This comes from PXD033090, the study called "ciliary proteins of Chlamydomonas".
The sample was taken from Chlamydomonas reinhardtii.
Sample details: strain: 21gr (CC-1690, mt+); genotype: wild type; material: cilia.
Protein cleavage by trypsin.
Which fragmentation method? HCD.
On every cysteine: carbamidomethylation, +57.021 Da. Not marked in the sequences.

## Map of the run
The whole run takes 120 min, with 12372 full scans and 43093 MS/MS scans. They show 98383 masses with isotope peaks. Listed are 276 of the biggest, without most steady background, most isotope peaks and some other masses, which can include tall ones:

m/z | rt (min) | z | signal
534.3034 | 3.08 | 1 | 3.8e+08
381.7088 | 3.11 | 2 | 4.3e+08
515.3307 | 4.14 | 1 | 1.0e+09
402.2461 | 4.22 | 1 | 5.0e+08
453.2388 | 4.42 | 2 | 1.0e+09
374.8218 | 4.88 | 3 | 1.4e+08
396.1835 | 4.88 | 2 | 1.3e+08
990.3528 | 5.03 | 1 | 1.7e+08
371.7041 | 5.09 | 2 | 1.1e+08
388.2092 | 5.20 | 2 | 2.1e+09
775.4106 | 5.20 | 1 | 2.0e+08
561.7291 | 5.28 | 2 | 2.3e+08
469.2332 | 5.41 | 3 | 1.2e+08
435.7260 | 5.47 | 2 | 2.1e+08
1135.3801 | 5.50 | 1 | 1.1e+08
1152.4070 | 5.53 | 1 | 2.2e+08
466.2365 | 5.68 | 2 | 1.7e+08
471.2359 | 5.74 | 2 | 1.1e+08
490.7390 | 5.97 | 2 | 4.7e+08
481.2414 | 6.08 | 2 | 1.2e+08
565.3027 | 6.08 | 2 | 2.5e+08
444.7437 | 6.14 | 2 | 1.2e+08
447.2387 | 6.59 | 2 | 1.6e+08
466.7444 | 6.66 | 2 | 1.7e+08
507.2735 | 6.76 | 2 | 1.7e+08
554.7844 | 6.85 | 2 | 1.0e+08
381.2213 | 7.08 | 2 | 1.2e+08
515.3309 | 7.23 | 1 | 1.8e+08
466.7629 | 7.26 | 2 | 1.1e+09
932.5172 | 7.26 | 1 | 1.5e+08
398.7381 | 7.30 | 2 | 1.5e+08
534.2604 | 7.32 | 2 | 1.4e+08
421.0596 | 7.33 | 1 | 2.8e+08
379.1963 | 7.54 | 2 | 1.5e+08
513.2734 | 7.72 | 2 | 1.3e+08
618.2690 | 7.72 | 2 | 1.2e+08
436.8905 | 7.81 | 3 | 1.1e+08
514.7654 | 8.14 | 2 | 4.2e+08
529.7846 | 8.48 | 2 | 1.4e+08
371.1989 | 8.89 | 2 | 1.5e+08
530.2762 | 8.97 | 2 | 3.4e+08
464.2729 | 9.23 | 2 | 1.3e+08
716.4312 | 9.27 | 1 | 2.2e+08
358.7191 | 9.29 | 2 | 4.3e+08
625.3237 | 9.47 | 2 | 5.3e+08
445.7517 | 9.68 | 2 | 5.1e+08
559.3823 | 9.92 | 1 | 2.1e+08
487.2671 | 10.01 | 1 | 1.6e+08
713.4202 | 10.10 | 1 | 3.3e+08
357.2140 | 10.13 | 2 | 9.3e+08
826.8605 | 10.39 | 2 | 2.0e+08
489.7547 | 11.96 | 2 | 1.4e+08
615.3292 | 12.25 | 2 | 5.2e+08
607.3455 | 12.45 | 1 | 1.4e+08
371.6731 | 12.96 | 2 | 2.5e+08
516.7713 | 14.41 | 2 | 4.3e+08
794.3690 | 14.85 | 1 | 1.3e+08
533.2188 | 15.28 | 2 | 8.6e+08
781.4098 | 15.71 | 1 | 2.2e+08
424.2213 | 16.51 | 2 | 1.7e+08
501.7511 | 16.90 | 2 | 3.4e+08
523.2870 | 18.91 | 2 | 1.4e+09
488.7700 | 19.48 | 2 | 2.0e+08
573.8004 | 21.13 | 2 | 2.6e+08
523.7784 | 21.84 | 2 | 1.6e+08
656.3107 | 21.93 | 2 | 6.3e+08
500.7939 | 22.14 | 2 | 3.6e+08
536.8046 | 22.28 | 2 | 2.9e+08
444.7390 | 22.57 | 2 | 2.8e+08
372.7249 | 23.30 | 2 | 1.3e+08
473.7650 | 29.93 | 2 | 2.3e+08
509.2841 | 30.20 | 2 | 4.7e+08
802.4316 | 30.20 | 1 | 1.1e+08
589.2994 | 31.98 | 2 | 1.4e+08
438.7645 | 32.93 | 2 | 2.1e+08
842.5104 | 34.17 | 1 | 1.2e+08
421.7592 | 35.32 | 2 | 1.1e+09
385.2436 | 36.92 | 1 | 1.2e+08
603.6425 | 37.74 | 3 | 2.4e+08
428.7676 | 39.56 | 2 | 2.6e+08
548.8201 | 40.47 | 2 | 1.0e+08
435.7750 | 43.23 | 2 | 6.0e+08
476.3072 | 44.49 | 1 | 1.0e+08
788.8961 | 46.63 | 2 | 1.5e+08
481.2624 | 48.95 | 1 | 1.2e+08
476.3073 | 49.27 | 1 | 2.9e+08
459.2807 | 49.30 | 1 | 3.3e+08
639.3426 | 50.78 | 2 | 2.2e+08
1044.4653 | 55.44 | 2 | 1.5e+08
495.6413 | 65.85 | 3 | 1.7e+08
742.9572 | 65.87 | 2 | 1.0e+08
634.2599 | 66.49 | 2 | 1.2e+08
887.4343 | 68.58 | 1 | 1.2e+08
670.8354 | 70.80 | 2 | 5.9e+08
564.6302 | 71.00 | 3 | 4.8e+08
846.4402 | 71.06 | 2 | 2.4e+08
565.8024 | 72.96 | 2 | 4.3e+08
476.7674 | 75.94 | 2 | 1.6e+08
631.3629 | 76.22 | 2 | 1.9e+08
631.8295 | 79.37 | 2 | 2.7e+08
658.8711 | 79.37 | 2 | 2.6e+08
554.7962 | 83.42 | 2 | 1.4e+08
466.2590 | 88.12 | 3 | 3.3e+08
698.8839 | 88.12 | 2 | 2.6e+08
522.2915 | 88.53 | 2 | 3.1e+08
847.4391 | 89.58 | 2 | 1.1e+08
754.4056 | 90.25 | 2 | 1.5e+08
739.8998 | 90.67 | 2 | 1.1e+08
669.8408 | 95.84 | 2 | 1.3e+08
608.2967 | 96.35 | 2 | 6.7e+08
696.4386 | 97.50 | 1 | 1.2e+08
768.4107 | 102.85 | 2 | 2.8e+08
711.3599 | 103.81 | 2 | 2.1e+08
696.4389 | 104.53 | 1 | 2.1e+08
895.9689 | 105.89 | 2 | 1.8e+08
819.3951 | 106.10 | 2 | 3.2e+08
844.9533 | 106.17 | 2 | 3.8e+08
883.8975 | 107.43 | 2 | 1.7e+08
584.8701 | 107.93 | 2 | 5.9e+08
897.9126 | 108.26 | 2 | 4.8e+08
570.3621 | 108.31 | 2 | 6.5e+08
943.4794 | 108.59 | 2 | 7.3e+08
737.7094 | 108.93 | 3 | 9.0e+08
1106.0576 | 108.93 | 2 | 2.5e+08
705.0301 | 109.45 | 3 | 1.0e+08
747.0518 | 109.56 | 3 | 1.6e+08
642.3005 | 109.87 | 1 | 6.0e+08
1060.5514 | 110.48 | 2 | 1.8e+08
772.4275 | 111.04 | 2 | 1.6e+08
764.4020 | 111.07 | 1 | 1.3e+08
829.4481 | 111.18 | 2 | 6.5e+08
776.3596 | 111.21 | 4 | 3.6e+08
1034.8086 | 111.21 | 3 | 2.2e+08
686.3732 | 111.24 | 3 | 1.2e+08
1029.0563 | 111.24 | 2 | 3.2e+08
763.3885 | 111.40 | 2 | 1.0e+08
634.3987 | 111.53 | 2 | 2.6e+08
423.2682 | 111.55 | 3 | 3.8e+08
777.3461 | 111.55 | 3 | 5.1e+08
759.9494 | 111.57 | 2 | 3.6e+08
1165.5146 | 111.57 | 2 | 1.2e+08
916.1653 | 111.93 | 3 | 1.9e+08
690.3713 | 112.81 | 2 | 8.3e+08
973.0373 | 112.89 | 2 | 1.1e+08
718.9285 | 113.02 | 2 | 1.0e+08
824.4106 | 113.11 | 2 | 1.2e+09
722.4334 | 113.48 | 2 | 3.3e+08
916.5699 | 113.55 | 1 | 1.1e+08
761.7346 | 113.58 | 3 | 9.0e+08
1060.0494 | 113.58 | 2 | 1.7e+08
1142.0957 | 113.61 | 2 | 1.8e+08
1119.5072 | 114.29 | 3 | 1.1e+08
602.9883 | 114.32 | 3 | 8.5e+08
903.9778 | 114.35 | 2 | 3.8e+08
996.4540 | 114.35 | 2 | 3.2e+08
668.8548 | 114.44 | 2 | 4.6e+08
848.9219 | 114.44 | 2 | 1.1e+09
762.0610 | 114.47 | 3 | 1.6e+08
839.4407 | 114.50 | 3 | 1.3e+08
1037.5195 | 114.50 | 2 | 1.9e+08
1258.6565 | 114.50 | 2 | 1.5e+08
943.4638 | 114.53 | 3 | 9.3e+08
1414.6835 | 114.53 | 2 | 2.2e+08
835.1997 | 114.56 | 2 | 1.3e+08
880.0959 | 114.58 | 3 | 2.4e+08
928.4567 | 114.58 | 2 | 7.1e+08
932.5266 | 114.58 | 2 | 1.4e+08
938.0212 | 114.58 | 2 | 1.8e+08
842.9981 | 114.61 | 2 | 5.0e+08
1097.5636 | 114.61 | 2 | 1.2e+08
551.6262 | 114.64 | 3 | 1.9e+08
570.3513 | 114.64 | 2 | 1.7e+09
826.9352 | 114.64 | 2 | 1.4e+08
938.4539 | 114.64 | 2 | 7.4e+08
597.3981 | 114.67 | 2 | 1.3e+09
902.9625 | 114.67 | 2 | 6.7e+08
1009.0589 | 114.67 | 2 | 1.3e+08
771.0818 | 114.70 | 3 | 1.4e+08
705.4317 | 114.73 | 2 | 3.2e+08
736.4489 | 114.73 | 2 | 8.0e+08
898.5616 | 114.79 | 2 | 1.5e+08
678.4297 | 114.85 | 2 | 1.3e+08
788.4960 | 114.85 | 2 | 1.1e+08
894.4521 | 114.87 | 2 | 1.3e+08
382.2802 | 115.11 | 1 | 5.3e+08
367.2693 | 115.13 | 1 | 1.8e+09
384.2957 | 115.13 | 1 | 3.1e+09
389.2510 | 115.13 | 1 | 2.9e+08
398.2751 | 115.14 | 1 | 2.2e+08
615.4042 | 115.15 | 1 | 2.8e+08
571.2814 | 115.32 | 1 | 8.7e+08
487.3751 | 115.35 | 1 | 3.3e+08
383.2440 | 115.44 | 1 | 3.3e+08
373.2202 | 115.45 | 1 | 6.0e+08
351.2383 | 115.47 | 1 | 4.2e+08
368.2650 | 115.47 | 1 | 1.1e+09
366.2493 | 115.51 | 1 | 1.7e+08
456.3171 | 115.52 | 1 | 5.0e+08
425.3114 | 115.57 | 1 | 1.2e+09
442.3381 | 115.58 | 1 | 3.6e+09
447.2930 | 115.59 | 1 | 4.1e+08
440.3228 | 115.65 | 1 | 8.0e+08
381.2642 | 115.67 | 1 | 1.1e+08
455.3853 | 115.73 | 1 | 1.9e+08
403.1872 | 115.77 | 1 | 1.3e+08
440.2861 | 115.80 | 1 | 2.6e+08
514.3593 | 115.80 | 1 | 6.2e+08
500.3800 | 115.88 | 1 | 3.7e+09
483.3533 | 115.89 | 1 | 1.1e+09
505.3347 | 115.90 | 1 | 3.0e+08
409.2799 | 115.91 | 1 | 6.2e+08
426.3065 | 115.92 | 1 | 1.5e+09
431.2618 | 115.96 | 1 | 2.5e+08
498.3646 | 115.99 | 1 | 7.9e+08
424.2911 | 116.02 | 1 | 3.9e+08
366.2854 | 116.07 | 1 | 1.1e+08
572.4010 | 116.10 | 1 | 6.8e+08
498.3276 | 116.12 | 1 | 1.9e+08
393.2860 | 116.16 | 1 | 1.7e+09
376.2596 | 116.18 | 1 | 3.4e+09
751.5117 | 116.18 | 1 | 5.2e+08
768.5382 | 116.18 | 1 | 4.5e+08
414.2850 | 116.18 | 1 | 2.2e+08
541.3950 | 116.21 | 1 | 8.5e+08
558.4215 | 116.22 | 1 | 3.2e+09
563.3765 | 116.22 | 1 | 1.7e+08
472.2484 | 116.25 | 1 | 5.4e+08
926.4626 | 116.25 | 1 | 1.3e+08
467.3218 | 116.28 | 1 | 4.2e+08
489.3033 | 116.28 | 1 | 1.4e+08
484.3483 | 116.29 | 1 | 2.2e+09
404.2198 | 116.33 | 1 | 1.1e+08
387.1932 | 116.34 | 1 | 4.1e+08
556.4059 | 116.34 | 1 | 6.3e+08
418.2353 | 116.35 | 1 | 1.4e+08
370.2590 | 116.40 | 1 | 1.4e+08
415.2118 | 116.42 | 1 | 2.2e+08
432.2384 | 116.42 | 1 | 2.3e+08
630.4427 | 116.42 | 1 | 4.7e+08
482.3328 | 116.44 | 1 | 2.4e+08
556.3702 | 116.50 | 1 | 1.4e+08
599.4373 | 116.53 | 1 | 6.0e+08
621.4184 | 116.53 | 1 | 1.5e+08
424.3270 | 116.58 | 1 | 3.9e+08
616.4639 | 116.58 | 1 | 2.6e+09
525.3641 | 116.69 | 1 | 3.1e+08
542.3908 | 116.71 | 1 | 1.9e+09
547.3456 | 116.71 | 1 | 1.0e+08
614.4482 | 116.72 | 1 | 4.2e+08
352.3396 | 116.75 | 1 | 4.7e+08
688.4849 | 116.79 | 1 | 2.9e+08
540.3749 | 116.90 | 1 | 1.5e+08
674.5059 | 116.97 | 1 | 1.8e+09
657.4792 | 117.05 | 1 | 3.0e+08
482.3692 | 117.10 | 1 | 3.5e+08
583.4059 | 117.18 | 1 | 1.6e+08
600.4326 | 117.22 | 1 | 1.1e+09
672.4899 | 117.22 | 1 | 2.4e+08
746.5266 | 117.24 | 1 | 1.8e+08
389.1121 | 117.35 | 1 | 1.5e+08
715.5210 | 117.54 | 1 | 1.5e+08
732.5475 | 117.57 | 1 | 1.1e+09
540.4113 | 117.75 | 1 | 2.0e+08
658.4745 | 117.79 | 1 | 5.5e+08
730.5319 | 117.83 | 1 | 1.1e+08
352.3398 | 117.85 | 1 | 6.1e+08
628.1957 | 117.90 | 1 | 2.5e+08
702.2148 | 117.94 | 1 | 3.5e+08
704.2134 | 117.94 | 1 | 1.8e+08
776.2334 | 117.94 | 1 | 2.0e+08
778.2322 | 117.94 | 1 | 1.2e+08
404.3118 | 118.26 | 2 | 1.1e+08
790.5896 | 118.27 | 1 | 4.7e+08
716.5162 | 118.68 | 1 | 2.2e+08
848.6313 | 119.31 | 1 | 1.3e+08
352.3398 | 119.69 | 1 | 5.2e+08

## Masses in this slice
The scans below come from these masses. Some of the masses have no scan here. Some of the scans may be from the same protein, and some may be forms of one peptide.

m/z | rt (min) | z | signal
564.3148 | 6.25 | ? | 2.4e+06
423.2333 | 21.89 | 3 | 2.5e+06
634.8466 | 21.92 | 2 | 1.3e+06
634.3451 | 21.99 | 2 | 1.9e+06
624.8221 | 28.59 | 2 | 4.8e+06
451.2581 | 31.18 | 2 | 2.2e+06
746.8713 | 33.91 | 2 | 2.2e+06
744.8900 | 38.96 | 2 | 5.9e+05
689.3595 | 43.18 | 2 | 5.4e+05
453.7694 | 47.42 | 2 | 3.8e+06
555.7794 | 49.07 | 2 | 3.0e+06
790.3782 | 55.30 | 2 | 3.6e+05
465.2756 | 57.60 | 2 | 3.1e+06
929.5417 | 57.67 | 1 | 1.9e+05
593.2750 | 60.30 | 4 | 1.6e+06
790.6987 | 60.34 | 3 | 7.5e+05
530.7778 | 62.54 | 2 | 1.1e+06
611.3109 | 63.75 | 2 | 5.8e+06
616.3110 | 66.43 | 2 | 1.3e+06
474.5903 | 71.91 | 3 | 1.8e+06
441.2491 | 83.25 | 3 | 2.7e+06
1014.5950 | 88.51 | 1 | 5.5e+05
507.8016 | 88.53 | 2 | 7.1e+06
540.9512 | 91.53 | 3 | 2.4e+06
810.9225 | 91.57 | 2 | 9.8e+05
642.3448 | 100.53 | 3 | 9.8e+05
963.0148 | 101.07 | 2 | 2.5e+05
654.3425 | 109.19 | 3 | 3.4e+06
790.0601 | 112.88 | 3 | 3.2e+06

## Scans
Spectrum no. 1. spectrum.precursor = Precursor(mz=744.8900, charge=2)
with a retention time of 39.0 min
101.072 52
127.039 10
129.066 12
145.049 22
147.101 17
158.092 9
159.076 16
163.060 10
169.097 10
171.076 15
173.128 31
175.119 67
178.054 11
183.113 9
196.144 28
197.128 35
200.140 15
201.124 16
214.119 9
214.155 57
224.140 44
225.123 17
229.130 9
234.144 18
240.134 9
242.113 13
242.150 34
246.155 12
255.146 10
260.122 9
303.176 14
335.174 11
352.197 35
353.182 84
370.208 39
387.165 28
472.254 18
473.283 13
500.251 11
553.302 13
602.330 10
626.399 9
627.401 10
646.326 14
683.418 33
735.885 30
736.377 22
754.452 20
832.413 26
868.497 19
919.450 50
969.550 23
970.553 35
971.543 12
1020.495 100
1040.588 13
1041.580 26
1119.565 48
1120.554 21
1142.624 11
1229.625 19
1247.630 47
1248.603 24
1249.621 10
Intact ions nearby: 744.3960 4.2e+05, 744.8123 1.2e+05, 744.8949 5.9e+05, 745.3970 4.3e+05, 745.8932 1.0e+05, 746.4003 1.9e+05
Labelled peaks: [(101.072, "a1"), (158.092, "y1-NH3"), (173.128, "int VT-CO"), (175.119, "y1"), (183.113, "int VT-H2O"), (201.124, "int VT"), (214.155, "a2"), (224.140, "b2-H2O"), (225.123, "b2-NH3"), (229.130, "y2-NH3"), (242.150, "b2"), (246.155, "y2"), (352.197, "b3-H2O"), (353.182, "b3-NH3"), (370.208, "b3"), (473.283, "y4"), (553.302, "b5-NH3"), (602.330, "y5"), (735.885, "parent-H2O++"), (736.377, "parent-NH3++"), (832.413, "y7"), (919.450, "y8"), (1020.495, "y9"), (1119.565, "y10"), (1229.625, "y11-H2O"), (1247.630, "y11")]
Sequences that fit: {"QLQVTSTEEQVAR": "near certain, 99%"}

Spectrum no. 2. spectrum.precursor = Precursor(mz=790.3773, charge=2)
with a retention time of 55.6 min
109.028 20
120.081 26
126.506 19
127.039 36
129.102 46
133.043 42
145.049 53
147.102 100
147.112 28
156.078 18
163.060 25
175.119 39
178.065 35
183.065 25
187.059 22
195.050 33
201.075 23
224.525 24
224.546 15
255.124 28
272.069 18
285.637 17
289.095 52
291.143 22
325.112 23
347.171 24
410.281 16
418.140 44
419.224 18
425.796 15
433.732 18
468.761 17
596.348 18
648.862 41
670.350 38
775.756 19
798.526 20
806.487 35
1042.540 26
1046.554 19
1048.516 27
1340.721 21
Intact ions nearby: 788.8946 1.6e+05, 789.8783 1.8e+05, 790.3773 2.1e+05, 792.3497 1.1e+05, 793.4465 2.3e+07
Labelled peaks: [(129.102, "y1-H2O"), (133.043, "a1"), (147.112, "y1"), (272.069, "b2-NH3"), (289.095, "b2"), (418.140, "b3"), (419.224, "y4"), (1048.516, "y10")]
Sequences that fit: {"CQELNSDISLNASK at M+1": "very likely, 85%"}

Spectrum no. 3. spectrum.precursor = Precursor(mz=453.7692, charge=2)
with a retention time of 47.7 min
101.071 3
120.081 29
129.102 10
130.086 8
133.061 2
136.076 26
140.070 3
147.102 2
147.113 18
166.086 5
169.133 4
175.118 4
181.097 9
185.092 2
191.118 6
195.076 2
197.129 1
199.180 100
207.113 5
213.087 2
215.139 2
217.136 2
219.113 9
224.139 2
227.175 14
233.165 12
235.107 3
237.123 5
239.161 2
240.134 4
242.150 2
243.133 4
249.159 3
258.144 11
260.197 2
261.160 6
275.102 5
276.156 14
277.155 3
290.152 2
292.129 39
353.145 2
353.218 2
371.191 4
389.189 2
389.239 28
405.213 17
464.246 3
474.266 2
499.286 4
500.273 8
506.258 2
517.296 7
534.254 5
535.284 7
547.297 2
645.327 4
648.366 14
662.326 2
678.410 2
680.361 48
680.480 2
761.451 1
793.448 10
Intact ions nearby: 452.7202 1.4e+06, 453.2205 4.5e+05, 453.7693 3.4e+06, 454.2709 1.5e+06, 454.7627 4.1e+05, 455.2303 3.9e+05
Labelled peaks: [(101.071, "imm Q"), (129.102, "y1-H2O"), (130.086, "y1-NH3"), (136.076, "imm Y"), (147.113, "y1"), (199.180, "a2"), (215.139, "int LE-CO"), (227.175, "b2"), (242.150, "int QL"), (243.133, "int LE"), (249.159, "int IY-CO"), (258.144, "y2-H2O"), (276.156, "y2"), (277.155, "int IY"), (292.129, "int YQ"), (371.191, "int QLE"), (389.239, "y3"), (405.213, "int IYQ"), (499.286, "y4-H2O"), (500.273, "y4-NH3"), (517.296, "y4"), (534.254, "int YQLE"), (680.361, "y5"), (793.448, "y6")]
Sequences that fit: {"LIYQLEK": "near certain, 99%"}

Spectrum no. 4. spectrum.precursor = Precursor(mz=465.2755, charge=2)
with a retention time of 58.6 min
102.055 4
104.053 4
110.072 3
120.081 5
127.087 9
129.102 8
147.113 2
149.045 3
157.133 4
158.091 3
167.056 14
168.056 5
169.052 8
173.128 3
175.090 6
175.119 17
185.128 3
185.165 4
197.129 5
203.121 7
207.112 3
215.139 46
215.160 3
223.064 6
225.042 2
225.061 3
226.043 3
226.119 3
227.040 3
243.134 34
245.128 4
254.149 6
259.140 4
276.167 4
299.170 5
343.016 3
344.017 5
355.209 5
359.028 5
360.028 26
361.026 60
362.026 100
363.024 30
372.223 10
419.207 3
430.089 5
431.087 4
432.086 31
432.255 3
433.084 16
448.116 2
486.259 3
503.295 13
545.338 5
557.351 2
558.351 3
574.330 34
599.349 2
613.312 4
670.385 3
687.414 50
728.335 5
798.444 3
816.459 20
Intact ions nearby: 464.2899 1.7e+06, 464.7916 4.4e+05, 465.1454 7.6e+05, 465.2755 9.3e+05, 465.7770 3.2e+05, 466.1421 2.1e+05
Labelled peaks: [(102.055, "imm E"), (158.091, "y1-NH3"), (175.119, "y1"), (215.139, "a2"), (243.134, "b2"), (259.140, "y2-NH3"), (276.167, "y2"), (299.170, "int IAN"), (372.223, "y3-NH3"), (503.295, "y4"), (574.330, "y5"), (670.385, "y6-NH3"), (687.414, "y6"), (798.444, "y7-H2O"), (816.459, "y7")]
Sequences that fit: {"IEIANLTR": "very likely, 95%"}

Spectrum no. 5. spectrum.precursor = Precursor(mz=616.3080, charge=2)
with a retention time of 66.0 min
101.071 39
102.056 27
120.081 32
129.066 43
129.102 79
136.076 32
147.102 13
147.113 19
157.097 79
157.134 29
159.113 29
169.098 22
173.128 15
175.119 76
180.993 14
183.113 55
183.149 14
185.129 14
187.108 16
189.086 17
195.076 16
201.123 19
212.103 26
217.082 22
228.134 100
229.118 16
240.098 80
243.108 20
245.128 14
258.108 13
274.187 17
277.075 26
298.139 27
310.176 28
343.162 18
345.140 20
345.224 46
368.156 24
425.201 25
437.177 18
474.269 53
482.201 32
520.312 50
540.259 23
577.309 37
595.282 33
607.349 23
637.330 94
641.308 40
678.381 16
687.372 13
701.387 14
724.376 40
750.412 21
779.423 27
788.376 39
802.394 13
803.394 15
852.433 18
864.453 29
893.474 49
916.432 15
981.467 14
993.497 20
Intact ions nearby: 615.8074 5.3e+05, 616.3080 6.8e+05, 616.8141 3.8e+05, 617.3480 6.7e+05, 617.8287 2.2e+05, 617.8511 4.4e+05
Labelled peaks: [(101.071, "imm Q"), (102.056, "imm E"), (136.076, "imm Y"), (175.119, "y1"), (212.103, "a2"), (240.098, "b2"), (274.187, "y2"), (345.224, "y3"), (368.156, "b3"), (474.269, "y4"), (482.201, "b4"), (595.282, "b5"), (637.330, "y5"), (750.412, "y6"), (864.453, "y7")]
Sequences that fit: {"[-17.0265]-QQQNLYEAVR": "near certain, 99%"}

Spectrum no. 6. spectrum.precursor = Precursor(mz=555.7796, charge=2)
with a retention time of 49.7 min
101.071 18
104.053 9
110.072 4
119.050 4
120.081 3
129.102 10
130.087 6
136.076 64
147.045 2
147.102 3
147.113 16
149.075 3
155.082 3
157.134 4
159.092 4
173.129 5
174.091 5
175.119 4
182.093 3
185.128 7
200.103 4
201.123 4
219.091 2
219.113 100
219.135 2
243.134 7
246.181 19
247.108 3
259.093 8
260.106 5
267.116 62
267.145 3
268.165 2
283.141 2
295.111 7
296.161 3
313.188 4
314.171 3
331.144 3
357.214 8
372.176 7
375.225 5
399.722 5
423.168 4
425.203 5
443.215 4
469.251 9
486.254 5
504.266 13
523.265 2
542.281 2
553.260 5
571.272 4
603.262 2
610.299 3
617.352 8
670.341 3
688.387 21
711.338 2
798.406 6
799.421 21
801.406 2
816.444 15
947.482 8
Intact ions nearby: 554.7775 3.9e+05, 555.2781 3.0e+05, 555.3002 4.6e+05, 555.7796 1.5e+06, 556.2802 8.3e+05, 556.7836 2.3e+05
Labelled peaks: [(101.071, "imm Q"), (104.053, "imm M"), (129.102, "y1-H2O"), (130.087, "y1-NH3"), (136.076, "imm Y"), (147.113, "y1"), (157.134, "int AL-CO"), (185.128, "int AL"), (200.103, "int QA"), (243.134, "int LE"), (246.181, "y2"), (259.093, "int EE"), (260.106, "int MQ"), (267.116, "a2"), (295.111, "b2"), (296.161, "int ALE-H2O"), (313.188, "int QAL"), (314.171, "int ALE"), (331.144, "int MQA"), (357.214, "y3-H2O"), (372.176, "int LEE"), (375.225, "y3"), (399.722, "y7-H2O++"), (423.168, "b3"), (443.215, "int ALEE"), (486.254, "y4-H2O"), (504.266, "y4"), (617.352, "y5"), (688.387, "y6"), (799.421, "y7-NH3"), (816.444, "y7"), (947.482, "y8")]
Sequences that fit: {"YMQALEEVK": "near certain, 99%"}

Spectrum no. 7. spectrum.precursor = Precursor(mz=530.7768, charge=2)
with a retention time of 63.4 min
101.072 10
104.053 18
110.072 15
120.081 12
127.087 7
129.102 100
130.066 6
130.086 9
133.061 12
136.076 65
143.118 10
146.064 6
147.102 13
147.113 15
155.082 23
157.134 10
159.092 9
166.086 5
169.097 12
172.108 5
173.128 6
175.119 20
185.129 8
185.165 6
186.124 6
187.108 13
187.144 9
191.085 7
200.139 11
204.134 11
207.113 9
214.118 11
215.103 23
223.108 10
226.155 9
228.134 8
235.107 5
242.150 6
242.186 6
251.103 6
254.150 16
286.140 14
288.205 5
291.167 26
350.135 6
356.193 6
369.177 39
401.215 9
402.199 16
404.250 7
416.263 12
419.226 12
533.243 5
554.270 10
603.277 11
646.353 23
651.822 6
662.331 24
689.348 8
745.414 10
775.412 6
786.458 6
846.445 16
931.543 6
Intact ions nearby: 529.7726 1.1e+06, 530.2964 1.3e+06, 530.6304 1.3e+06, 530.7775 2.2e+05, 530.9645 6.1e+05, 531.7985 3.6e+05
Labelled peaks: [(101.072, "imm Q"), (104.053, "imm M"), (175.119, "y1"), (187.108, "a2"), (215.103, "b2"), (286.140, "b3"), (416.263, "y3"), (662.331, "y5"), (775.412, "y6"), (846.445, "y7")]
Sequences that fit: {"VDAIMDLQR": "near certain, 99%"}

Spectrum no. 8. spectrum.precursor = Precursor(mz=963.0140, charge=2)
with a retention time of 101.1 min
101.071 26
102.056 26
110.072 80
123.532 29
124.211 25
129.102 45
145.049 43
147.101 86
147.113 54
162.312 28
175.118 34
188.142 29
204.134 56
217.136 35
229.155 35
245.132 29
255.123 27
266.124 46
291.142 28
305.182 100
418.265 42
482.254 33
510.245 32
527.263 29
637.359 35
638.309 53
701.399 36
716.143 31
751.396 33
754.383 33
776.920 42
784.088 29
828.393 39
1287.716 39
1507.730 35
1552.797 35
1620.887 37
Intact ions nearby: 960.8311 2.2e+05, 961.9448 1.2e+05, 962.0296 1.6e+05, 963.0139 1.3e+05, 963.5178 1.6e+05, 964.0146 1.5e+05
Labelled peaks: [(101.071, "imm Q"), (102.056, "imm E"), (110.072, "imm H"), (129.102, "y1-H2O"), (147.113, "y1"), (204.134, "y2"), (217.136, "a2"), (245.132, "b2"), (266.124, "int QH"), (305.182, "y3"), (418.265, "y4"), (482.254, "a4"), (510.245, "b4"), (638.309, "b5"), (751.396, "b6"), (754.383, "b12++"), (776.920, "y13++"), (1287.716, "y11")]
Sequences that fit: {"IMQHQIEQLKEEITGK": "near certain, 99%"}

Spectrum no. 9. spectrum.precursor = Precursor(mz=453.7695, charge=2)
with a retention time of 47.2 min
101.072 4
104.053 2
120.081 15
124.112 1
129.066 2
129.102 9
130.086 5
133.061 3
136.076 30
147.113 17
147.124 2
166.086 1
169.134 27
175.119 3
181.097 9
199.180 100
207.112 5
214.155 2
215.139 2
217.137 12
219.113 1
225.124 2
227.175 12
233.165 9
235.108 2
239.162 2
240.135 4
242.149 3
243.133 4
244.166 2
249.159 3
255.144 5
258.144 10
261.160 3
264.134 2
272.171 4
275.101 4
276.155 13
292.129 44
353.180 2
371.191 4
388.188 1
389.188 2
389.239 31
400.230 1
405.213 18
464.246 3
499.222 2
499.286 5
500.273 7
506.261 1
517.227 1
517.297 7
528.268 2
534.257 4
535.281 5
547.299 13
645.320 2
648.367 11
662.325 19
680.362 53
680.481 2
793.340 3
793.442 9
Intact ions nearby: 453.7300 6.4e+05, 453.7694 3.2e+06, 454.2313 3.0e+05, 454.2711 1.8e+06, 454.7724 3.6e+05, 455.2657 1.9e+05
The same precursor as scan 3. Recurring here: scan 3's b2, y1, y2, y3, y4, y5 and y6.
Labelled peaks: [(101.072, "imm Q"), (129.102, "y1-H2O"), (130.086, "y1-NH3"), (136.076, "imm Y"), (147.113, "y1"), (199.180, "a2"), (214.155, "int QL-CO"), (215.139, "int LE-CO"), (225.124, "int LE-H2O"), (227.175, "b2"), (242.149, "int QL"), (243.133, "int LE"), (258.144, "y2-H2O"), (264.134, "int YQ-CO"), (276.155, "y2"), (292.129, "int YQ"), (353.180, "int QLE-H2O"), (371.191, "int QLE"), (389.239, "y3"), (405.213, "int IYQ"), (499.286, "y4-H2O"), (500.273, "y4-NH3"), (517.297, "y4"), (534.257, "int YQLE"), (680.362, "y5"), (793.442, "y6")]
Sequences that fit: {"LIYQLEK": "near certain, 99%"}

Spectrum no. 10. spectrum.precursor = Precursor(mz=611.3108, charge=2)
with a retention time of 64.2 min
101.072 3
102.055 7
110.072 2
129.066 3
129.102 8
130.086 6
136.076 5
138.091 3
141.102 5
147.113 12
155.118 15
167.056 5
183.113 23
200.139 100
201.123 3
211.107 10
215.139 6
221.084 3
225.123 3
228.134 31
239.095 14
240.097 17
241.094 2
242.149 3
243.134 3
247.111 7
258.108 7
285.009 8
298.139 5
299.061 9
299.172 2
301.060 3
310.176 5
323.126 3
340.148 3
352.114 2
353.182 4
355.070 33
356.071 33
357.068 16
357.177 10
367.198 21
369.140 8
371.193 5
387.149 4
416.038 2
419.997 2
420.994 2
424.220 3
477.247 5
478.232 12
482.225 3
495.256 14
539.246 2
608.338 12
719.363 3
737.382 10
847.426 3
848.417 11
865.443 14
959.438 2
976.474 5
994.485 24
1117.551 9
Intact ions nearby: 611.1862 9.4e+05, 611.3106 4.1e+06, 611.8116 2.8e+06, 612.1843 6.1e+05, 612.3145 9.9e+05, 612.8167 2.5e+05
Labelled peaks: [(101.072, "imm Q"), (102.055, "imm E"), (129.102, "y1-H2O"), (130.086, "y1-NH3"), (136.076, "imm Y"), (147.113, "y1"), (200.139, "a2"), (211.107, "b2-NH3"), (215.139, "int LE-CO"), (225.123, "int LE-H2O"), (228.134, "b2"), (240.097, "int EQ-H2O"), (242.149, "int IQ"), (243.134, "int LE"), (258.108, "int EQ"), (299.172, "int IQG"), (310.176, "y2"), (340.148, "b3-NH3"), (353.182, "int LEQ-H2O"), (357.177, "b3"), (367.198, "y3"), (369.140, "int EQE-H2O"), (371.193, "int LEQ"), (387.149, "int EQE"), (424.220, "y7-H2O++"), (477.247, "y4-H2O"), (478.232, "y4-NH3"), (495.256, "y4"), (608.338, "y5"), (737.382, "y6"), (847.426, "y7-H2O"), (848.417, "y7-NH3"), (865.443, "y7"), (976.474, "y8-H2O"), (994.485, "y8")]
Sequences that fit: {"NLEQEIQGYK": "near certain, 99%"}

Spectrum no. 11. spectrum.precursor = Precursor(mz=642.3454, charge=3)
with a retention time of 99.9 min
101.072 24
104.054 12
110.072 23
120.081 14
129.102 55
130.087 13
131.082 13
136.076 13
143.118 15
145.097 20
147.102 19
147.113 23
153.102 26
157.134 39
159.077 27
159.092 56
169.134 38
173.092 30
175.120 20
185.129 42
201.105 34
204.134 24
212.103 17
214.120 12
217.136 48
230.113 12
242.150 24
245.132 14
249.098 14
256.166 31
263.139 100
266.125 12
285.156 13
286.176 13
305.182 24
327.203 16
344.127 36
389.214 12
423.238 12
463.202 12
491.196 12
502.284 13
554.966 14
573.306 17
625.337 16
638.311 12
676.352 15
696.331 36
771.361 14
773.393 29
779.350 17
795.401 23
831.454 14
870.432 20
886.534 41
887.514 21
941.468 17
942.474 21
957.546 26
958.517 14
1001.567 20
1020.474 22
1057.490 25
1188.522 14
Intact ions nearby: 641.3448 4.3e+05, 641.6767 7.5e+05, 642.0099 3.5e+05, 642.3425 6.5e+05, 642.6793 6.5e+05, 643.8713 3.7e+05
Same neutral mass as scan 8, in a different charge state. The peaks in common include that scan's b2, b5, y1, y2 and y3.
Labelled peaks: [(101.072, "imm Q"), (104.054, "imm M"), (110.072, "imm H"), (129.102, "y1-H2O"), (130.087, "y1-NH3"), (147.113, "y1"), (204.134, "y2"), (217.136, "a2"), (245.132, "b2"), (305.182, "y3"), (625.337, "b10++"), (638.311, "b5"), (676.352, "y6")]
Sequences that fit: {"IMQHQIEQLKEEITGK": "very likely, 90%"}

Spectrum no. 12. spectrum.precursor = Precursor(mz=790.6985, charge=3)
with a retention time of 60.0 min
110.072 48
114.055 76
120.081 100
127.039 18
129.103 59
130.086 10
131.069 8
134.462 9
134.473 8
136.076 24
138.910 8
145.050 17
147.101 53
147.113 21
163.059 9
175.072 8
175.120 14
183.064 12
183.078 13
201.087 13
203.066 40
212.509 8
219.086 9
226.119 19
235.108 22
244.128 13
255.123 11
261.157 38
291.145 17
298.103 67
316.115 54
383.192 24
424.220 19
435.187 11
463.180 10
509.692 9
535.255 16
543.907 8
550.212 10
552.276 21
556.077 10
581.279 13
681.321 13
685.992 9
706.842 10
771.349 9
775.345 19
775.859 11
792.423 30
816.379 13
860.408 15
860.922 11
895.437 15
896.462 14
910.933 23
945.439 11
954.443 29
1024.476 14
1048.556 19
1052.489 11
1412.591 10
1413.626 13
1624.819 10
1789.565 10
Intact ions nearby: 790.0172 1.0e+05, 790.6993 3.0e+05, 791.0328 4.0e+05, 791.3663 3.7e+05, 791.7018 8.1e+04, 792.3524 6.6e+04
Labelled peaks: [(110.072, "imm H"), (114.055, "b1"), (120.081, "imm F"), (129.103, "y1-H2O"), (130.086, "y1-NH3"), (136.076, "imm Y"), (147.113, "y1"), (175.072, "int SD-CO"), (183.078, "b2-H2O"), (201.087, "b2"), (203.066, "int SD"), (235.108, "int FS"), (244.128, "y2-NH3"), (261.157, "y2"), (298.103, "b3-H2O"), (316.115, "b3"), (424.220, "y3"), (435.187, "a4"), (463.180, "b4"), (535.255, "y4-NH3"), (550.212, "b5"), (552.276, "y4"), (581.279, "y9++"), (681.321, "y5"), (706.842, "y12++"), (860.408, "y15++"), (895.437, "y7"), (910.933, "y16++"), (945.439, "y17-H2O++"), (954.443, "y17++"), (1024.476, "y8")]
Sequences that fit: {"[+42.0106]-ASDFSTGLHGGHHETLEQYNK": "near certain, 99%"}

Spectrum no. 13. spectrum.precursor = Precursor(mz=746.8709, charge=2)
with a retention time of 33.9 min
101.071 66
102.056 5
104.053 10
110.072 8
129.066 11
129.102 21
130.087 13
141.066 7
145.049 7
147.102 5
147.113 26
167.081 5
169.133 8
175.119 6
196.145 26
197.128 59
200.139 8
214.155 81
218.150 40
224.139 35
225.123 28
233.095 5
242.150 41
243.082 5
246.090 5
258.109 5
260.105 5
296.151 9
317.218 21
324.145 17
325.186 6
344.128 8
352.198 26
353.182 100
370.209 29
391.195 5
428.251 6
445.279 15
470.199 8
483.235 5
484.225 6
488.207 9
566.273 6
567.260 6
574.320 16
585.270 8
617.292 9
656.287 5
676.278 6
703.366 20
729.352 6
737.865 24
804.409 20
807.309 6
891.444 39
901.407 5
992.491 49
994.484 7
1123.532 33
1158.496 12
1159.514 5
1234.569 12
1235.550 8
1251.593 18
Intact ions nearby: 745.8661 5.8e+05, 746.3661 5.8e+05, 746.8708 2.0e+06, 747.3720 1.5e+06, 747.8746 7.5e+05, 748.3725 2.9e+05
Labelled peaks: [(101.071, "a1"), (102.056, "imm E"), (104.053, "imm M"), (129.102, "y1-H2O"), (130.087, "y1-NH3"), (147.113, "y1"), (200.139, "y2-H2O"), (214.155, "a2"), (218.150, "y2"), (224.139, "b2-H2O"), (225.123, "b2-NH3"), (233.095, "int MT"), (242.150, "b2"), (258.109, "int EQ"), (260.105, "int QM"), (317.218, "y3"), (352.198, "b3-H2O"), (353.182, "b3-NH3"), (370.209, "b3"), (428.251, "y4-NH3"), (445.279, "y4"), (483.235, "b4-H2O"), (484.225, "b4-NH3"), (574.320, "y5"), (585.270, "b5-NH3"), (617.292, "y11-H2O++"), (703.366, "y6"), (737.865, "parent-H2O++"), (804.409, "y7"), (891.444, "y8"), (901.407, "b8-H2O"), (992.491, "y9"), (1123.532, "y10"), (1234.569, "y11-NH3"), (1251.593, "y11")]
Sequences that fit: {"QLQMTSTEEQVAK": "near certain, 99%"}

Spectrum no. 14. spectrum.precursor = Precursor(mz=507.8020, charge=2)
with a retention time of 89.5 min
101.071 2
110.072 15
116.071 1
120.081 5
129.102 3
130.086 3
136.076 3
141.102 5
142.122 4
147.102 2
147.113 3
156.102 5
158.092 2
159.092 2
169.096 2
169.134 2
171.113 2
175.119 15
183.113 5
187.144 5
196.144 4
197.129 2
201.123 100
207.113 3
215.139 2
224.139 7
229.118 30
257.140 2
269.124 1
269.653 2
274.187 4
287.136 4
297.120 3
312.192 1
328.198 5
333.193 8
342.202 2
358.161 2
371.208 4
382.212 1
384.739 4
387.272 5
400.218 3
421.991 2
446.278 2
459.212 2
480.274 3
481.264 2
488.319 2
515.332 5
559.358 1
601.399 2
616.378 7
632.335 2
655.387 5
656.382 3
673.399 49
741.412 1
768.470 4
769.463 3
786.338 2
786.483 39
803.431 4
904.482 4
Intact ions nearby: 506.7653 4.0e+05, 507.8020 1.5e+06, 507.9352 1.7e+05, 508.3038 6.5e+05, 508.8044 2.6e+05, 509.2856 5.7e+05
Labelled peaks: [(101.071, "imm Q"), (158.092, "y1-NH3"), (171.113, "int LG"), (175.119, "y1"), (201.123, "a2"), (229.118, "b2"), (269.124, "int GTQ-H2O"), (274.187, "y2"), (287.136, "int GTQ"), (328.198, "y6-H2O++"), (342.202, "b3"), (384.739, "y7-H2O++"), (387.272, "y3"), (400.218, "int LGTQ"), (515.332, "y4"), (616.378, "y5"), (655.387, "y6-H2O"), (673.399, "y6"), (741.412, "b7"), (768.470, "y7-H2O"), (769.463, "y7-NH3"), (786.483, "y7")]
Sequences that fit: {"DILGTQLVR": "near certain, 99%"}

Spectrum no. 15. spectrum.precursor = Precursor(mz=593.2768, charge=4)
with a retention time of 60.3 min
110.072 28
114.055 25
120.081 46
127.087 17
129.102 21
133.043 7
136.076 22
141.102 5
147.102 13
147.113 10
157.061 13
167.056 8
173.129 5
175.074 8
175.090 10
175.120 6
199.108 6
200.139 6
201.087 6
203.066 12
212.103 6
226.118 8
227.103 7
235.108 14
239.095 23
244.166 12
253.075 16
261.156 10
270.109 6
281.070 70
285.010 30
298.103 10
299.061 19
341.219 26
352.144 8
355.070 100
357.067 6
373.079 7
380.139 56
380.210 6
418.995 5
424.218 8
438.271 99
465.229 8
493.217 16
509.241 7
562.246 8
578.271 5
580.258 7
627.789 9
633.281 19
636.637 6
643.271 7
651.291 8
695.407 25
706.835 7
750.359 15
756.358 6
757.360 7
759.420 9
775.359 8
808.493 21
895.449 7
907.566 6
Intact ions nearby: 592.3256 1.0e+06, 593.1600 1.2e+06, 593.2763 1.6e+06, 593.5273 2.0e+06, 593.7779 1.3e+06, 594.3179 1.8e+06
The same neutral mass as scan 12, at another charge and at about the same time. The peaks in common include that scan's b1, b2, y1, y2, y3, y7 and y12++.
Labelled peaks: [(110.072, "imm H"), (114.055, "b1"), (120.081, "imm F"), (129.102, "y1-H2O"), (136.076, "imm Y"), (147.113, "y1"), (201.087, "b2"), (261.156, "y2"), (298.103, "b3-H2O"), (424.218, "y3"), (636.637, "y17+++"), (706.835, "y12++"), (775.359, "y13++"), (895.449, "y7")]
Sequences that fit: {"[+42.0106]-ASDFSTGLHGGHHETLEQYNK": "very likely, 90%"}

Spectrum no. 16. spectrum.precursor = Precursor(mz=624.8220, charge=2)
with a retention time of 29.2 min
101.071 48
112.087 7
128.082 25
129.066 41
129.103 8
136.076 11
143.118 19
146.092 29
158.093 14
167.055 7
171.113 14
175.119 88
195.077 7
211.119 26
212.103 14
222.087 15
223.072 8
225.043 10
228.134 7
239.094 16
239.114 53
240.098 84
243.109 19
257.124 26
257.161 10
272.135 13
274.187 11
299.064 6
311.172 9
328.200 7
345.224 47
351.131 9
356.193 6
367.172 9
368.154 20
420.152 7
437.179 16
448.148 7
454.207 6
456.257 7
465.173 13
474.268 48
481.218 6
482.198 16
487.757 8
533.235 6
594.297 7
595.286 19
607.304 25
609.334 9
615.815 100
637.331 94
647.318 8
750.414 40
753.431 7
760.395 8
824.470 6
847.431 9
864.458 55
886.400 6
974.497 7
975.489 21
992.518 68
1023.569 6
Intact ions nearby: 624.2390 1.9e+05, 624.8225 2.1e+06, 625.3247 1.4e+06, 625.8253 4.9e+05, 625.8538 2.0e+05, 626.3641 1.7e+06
Against scan 5, the neutral mass is about 17.03 Da heavier. The peaks in common include scan 5's y1, y2, y3, y4, y5, y6 and y7. Shifted by that mass: scan 5's b2 to 257.124.
Labelled peaks: [(101.071, "a1"), (112.087, "imm R-NH3"), (136.076, "imm Y"), (143.118, "int AV-CO"), (158.093, "y1-NH3"), (171.113, "int AV"), (175.119, "y1"), (228.134, "int NL"), (239.114, "b2-H2O"), (240.098, "b2-NH3"), (243.109, "int QN"), (257.124, "b2"), (257.161, "y2-NH3"), (274.187, "y2"), (328.200, "y3-NH3"), (345.224, "y3"), (356.193, "int QNL"), (367.172, "b3-H2O"), (368.154, "b3-NH3"), (456.257, "y4-H2O"), (474.268, "y4"), (481.218, "b4-H2O"), (482.198, "b4-NH3"), (487.757, "y8-H2O++"), (594.297, "b5-H2O"), (595.286, "b5-NH3"), (615.815, "parent-H2O++"), (637.331, "y5"), (750.414, "y6"), (847.431, "y7-NH3"), (864.458, "y7"), (886.400, "b7-H2O"), (975.489, "y8-NH3"), (992.518, "y8")]
Sequences that fit: {"QQQNLYEAVR": "near certain, 99%"}

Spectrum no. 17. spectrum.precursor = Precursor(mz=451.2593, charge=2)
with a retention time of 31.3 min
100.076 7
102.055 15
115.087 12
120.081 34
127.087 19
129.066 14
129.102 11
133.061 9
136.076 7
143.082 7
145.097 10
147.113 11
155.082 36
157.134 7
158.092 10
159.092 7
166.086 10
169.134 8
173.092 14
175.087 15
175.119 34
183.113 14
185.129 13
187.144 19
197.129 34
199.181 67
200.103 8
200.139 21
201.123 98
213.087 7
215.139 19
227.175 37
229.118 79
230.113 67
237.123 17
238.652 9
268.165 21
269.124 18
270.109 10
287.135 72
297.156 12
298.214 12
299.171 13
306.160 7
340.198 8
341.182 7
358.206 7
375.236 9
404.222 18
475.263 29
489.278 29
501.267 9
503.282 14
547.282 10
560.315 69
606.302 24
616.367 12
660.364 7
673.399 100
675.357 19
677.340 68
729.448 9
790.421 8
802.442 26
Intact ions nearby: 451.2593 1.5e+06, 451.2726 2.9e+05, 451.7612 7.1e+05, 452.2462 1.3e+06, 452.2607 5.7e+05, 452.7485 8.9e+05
Labelled peaks: [(102.055, "imm E"), (158.092, "y1-NH3"), (175.119, "y1"), (201.123, "a2"), (229.118, "b2"), (299.171, "int IAN"), (358.206, "y3-NH3"), (375.236, "y3"), (489.278, "y4"), (560.315, "y5"), (673.399, "y6"), (802.442, "y7")]
Sequences that fit: {"VEIANLSR": "near certain, 99%"}

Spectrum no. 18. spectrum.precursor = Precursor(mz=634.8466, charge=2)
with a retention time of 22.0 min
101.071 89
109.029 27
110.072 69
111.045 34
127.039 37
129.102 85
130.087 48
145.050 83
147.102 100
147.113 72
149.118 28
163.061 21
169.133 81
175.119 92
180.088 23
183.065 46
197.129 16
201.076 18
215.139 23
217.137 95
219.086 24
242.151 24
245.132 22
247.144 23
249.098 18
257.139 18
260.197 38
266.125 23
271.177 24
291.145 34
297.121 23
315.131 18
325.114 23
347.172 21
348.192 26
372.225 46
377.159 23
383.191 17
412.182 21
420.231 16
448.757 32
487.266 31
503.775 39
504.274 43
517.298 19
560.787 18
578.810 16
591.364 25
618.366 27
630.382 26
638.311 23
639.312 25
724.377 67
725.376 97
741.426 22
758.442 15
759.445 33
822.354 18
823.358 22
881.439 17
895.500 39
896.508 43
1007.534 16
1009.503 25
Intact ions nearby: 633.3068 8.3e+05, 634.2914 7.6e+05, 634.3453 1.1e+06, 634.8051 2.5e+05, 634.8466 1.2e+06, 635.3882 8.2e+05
Labelled peaks: [(101.071, "imm Q"), (110.072, "imm H"), (129.102, "y1-H2O"), (130.087, "y1-NH3"), (147.113, "y1"), (217.137, "a2"), (245.132, "b2"), (260.197, "y2"), (503.775, "y8-NH3++"), (504.274, "y8-NH3++ isotope"), (517.298, "y4"), (630.382, "y5"), (638.311, "b5"), (639.312, "b5 isotope"), (758.442, "y6"), (759.445, "y6 isotope"), (895.500, "y7"), (896.508, "y7 isotope")]
Sequences that fit: {"IMQHQIEQLK at M+1": "near certain, 99%"}

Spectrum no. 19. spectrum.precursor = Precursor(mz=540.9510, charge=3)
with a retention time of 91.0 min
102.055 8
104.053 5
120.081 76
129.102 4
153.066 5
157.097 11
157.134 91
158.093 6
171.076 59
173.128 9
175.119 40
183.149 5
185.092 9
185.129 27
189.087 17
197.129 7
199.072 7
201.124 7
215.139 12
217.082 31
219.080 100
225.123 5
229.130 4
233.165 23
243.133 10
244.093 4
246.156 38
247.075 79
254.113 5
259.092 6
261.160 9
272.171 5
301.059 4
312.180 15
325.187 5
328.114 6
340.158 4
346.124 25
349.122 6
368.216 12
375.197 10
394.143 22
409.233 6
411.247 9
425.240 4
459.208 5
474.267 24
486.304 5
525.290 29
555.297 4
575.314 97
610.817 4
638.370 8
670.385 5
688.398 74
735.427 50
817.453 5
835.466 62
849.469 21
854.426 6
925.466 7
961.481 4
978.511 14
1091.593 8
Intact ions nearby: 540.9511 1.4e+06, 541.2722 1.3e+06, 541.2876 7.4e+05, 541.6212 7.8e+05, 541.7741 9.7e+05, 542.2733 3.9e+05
Labelled peaks: [(102.055, "imm E"), (157.134, "a2"), (158.093, "y1-NH3"), (175.119, "y1"), (185.129, "b2"), (312.180, "y2"), (325.187, "int NPL"), (328.114, "int SEE-H2O"), (346.124, "int SEE"), (368.216, "y6++"), (411.247, "y3"), (425.240, "y7++"), (459.208, "int LSEE"), (525.290, "y4"), (610.817, "y10++"), (638.370, "y5"), (735.427, "y6"), (849.469, "y7"), (961.481, "y8-NH3"), (978.511, "y8"), (1091.593, "y9")]
Sequences that fit: {"ALSEELENPLNVHR": "near certain, 99%"}

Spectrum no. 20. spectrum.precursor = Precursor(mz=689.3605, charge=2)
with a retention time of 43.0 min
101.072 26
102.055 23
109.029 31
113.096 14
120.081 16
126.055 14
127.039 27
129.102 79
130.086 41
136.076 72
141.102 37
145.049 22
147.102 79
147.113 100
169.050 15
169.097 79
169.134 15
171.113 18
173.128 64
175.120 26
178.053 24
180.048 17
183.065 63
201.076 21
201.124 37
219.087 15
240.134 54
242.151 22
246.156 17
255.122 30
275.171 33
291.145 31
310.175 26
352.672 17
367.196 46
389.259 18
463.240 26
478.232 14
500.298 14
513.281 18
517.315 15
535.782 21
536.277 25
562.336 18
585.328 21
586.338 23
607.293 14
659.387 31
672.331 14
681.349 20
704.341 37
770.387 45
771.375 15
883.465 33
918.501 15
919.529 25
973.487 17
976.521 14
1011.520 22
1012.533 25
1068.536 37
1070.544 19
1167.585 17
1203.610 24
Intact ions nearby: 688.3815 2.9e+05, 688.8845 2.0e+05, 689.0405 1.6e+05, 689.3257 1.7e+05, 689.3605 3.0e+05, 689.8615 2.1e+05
Against scan 10, the neutral mass is about 156.10 Da heavier. Shared peaks include scan 10's y1, y2 and y3. Moved by the same mass: that scan's b3 to 513.281 (b4 here).
Labelled peaks: [(101.072, "imm Q"), (102.055, "imm E"), (129.102, "y1-H2O"), (130.086, "y1-NH3"), (136.076, "imm Y"), (147.113, "y1"), (310.175, "y2"), (367.196, "y3"), (478.232, "y4-NH3"), (513.281, "b4"), (607.293, "b10-H2O++"), (770.387, "b6"), (883.465, "b7"), (1011.520, "b8"), (1068.536, "b9"), (1203.610, "y10-H2O")]
Sequences that fit: {"RNLEQEIQGYK": "near certain, 99%"}

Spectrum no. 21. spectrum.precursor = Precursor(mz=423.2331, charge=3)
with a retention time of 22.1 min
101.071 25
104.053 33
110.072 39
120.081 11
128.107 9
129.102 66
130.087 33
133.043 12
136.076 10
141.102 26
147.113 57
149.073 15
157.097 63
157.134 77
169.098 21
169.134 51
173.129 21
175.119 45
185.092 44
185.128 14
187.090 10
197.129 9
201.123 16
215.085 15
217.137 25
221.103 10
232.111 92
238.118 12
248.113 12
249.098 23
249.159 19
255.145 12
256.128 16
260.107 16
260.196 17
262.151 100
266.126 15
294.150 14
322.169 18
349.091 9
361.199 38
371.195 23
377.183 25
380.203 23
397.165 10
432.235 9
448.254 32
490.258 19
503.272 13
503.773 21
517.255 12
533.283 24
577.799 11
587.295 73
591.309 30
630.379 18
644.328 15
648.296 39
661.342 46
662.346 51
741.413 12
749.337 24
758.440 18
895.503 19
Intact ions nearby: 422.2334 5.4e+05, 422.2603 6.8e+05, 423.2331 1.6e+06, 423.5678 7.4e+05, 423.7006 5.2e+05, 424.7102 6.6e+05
Compared with scan 8, this peptide measures about 657.34 Da lighter. Recurring here: that scan's y1. Shifted by that mass, divided by the ion's charge: that scan's y11 to 630.379 (y5 here), y13++ to 448.254 (y7++ here).
Labelled peaks: [(101.071, "imm Q"), (104.053, "imm M"), (110.072, "imm H"), (129.102, "y1-H2O"), (130.087, "y1-NH3"), (147.113, "y1"), (217.137, "a2"), (260.196, "y2"), (371.195, "int QIE"), (397.165, "int MQH"), (448.254, "y7++"), (503.272, "y8-H2O++"), (503.773, "y8-NH3++"), (577.799, "y9++"), (630.379, "y5"), (741.413, "y6-NH3"), (758.440, "y6"), (895.503, "y7")]
Sequences that fit: {"IMQHQIEQLK": "near certain, 99%"}

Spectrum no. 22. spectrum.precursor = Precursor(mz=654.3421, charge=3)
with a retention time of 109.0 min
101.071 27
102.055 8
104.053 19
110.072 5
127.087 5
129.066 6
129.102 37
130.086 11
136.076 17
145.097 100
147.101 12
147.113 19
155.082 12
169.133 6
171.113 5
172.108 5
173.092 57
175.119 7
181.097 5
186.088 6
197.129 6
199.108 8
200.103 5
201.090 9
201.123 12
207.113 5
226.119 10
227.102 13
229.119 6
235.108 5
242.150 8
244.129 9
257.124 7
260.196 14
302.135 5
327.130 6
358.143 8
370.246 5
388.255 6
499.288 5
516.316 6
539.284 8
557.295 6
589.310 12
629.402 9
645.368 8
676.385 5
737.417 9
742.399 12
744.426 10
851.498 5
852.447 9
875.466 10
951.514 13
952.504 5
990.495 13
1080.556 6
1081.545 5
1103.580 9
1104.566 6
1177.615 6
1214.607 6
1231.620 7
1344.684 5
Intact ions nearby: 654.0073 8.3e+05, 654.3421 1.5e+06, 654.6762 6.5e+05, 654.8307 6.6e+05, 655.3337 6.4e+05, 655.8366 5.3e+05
Labelled peaks: [(101.071, "imm Q"), (102.055, "imm E"), (104.053, "imm M"), (129.102, "y1-H2O"), (130.086, "y1-NH3"), (145.097, "a2"), (147.113, "y1"), (155.082, "b2-H2O"), (173.092, "b2"), (201.123, "int LD-CO"), (229.119, "int LD"), (242.150, "int LQ"), (244.129, "int DK"), (257.124, "int QQ"), (260.196, "y2"), (302.135, "b3"), (370.246, "y3-H2O"), (388.255, "y3"), (499.288, "y4-NH3"), (516.316, "y4"), (629.402, "y5"), (744.426, "y6"), (875.466, "y7"), (952.504, "b9-H2O"), (990.495, "y8"), (1103.580, "y9"), (1214.607, "y10-NH3")]
Sequences that fit: {"TAEADKLQLDMDIQQLK at M+1": "near certain, 99%"}

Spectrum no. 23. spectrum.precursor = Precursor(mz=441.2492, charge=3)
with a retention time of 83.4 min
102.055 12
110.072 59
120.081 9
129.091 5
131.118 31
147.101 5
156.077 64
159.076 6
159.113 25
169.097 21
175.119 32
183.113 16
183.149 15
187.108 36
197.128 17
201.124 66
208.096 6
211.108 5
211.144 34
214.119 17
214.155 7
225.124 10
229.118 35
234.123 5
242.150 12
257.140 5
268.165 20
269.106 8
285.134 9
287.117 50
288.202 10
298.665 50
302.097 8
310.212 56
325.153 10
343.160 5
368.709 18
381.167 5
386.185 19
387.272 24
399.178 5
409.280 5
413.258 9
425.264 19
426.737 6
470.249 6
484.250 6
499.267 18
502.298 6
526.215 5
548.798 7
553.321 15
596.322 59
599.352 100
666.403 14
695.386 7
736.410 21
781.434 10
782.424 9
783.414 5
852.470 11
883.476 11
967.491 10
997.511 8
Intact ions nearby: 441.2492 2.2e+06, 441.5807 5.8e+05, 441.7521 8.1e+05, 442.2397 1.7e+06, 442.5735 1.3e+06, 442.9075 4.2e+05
Labelled peaks: [(110.072, "imm H"), (175.119, "y1"), (214.155, "a2"), (225.124, "b2-NH3"), (242.150, "b2"), (288.202, "y2"), (425.264, "y3"), (426.737, "y7++"), (484.250, "y8++"), (553.321, "y4"), (666.403, "y5"), (781.434, "y6"), (852.470, "y7"), (967.491, "y8")]
Sequences that fit: {"LQLDADIQHLR": "very likely, 90%"}
Probably mixed in: VEVNFHPDLVR (3+), giving b2 229.118, y3 387.272, y4 502.298, y5 599.352, y6 736.410, y7 883.476

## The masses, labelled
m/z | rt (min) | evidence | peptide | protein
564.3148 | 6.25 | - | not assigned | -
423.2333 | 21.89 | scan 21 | IMQHQIEQLK | CFAP58
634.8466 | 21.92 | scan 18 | IMQHQIEQLK at M+1 | CFAP58
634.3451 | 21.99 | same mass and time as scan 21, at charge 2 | IMQHQIEQLK | CFAP58
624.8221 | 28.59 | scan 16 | QQQNLYEAVR | CFAP58
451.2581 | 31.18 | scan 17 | VEIANLSR | CFAP58
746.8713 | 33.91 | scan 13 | QLQMTSTEEQVAK | a variant or close relative of CFAP58
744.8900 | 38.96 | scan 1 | QLQVTSTEEQVAR | CFAP58
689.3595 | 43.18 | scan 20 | RNLEQEIQGYK | CFAP58
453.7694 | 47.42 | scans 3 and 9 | LIYQLEK | CFAP58
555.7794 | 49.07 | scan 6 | YMQALEEVK | a variant or close relative of CFAP58
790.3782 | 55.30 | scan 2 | CQELNSDISLNASK at M+1 | CFAP58
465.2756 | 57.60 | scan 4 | IEIANLTR | a variant or close relative of CFAP58
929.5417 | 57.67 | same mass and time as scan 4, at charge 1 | IEIANLTR | a variant or close relative of CFAP58
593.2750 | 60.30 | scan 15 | [+42.0106]-ASDFSTGLHGGHHETLEQYNK | CFAP58
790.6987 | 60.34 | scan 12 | [+42.0106]-ASDFSTGLHGGHHETLEQYNK | CFAP58
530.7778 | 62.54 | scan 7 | VDAIMDLQR | CFAP58
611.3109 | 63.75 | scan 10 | NLEQEIQGYK | CFAP58
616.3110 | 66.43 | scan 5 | [-17.0265]-QQQNLYEAVR | CFAP58
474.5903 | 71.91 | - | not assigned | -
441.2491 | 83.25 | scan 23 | LQLDADIQHLR | CFAP58
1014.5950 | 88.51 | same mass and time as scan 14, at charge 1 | DILGTQLVR | CFAP58
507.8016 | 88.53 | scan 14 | DILGTQLVR | CFAP58
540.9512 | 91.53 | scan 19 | ALSEELENPLNVHR | CFAP58
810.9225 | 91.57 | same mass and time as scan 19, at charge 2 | ALSEELENPLNVHR | CFAP58
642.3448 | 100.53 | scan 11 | IMQHQIEQLKEEITGK | CFAP58
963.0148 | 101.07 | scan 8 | IMQHQIEQLKEEITGK | CFAP58
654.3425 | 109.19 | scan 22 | TAEADKLQLDMDIQQLK at M+1 | a variant or close relative of CFAP58
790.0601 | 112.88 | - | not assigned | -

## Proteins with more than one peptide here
- Scans 1, 2, 3, 4, 5, 6, 7, 8, 9, 10, 11, 12, 13, 14, 15, 16, 17, 18, 19, 20, 21, 22 and 23: 18 peptides of Cilia- and flagella-associated protein 58 (CFAP58, A8HUA1) or of its close relatives.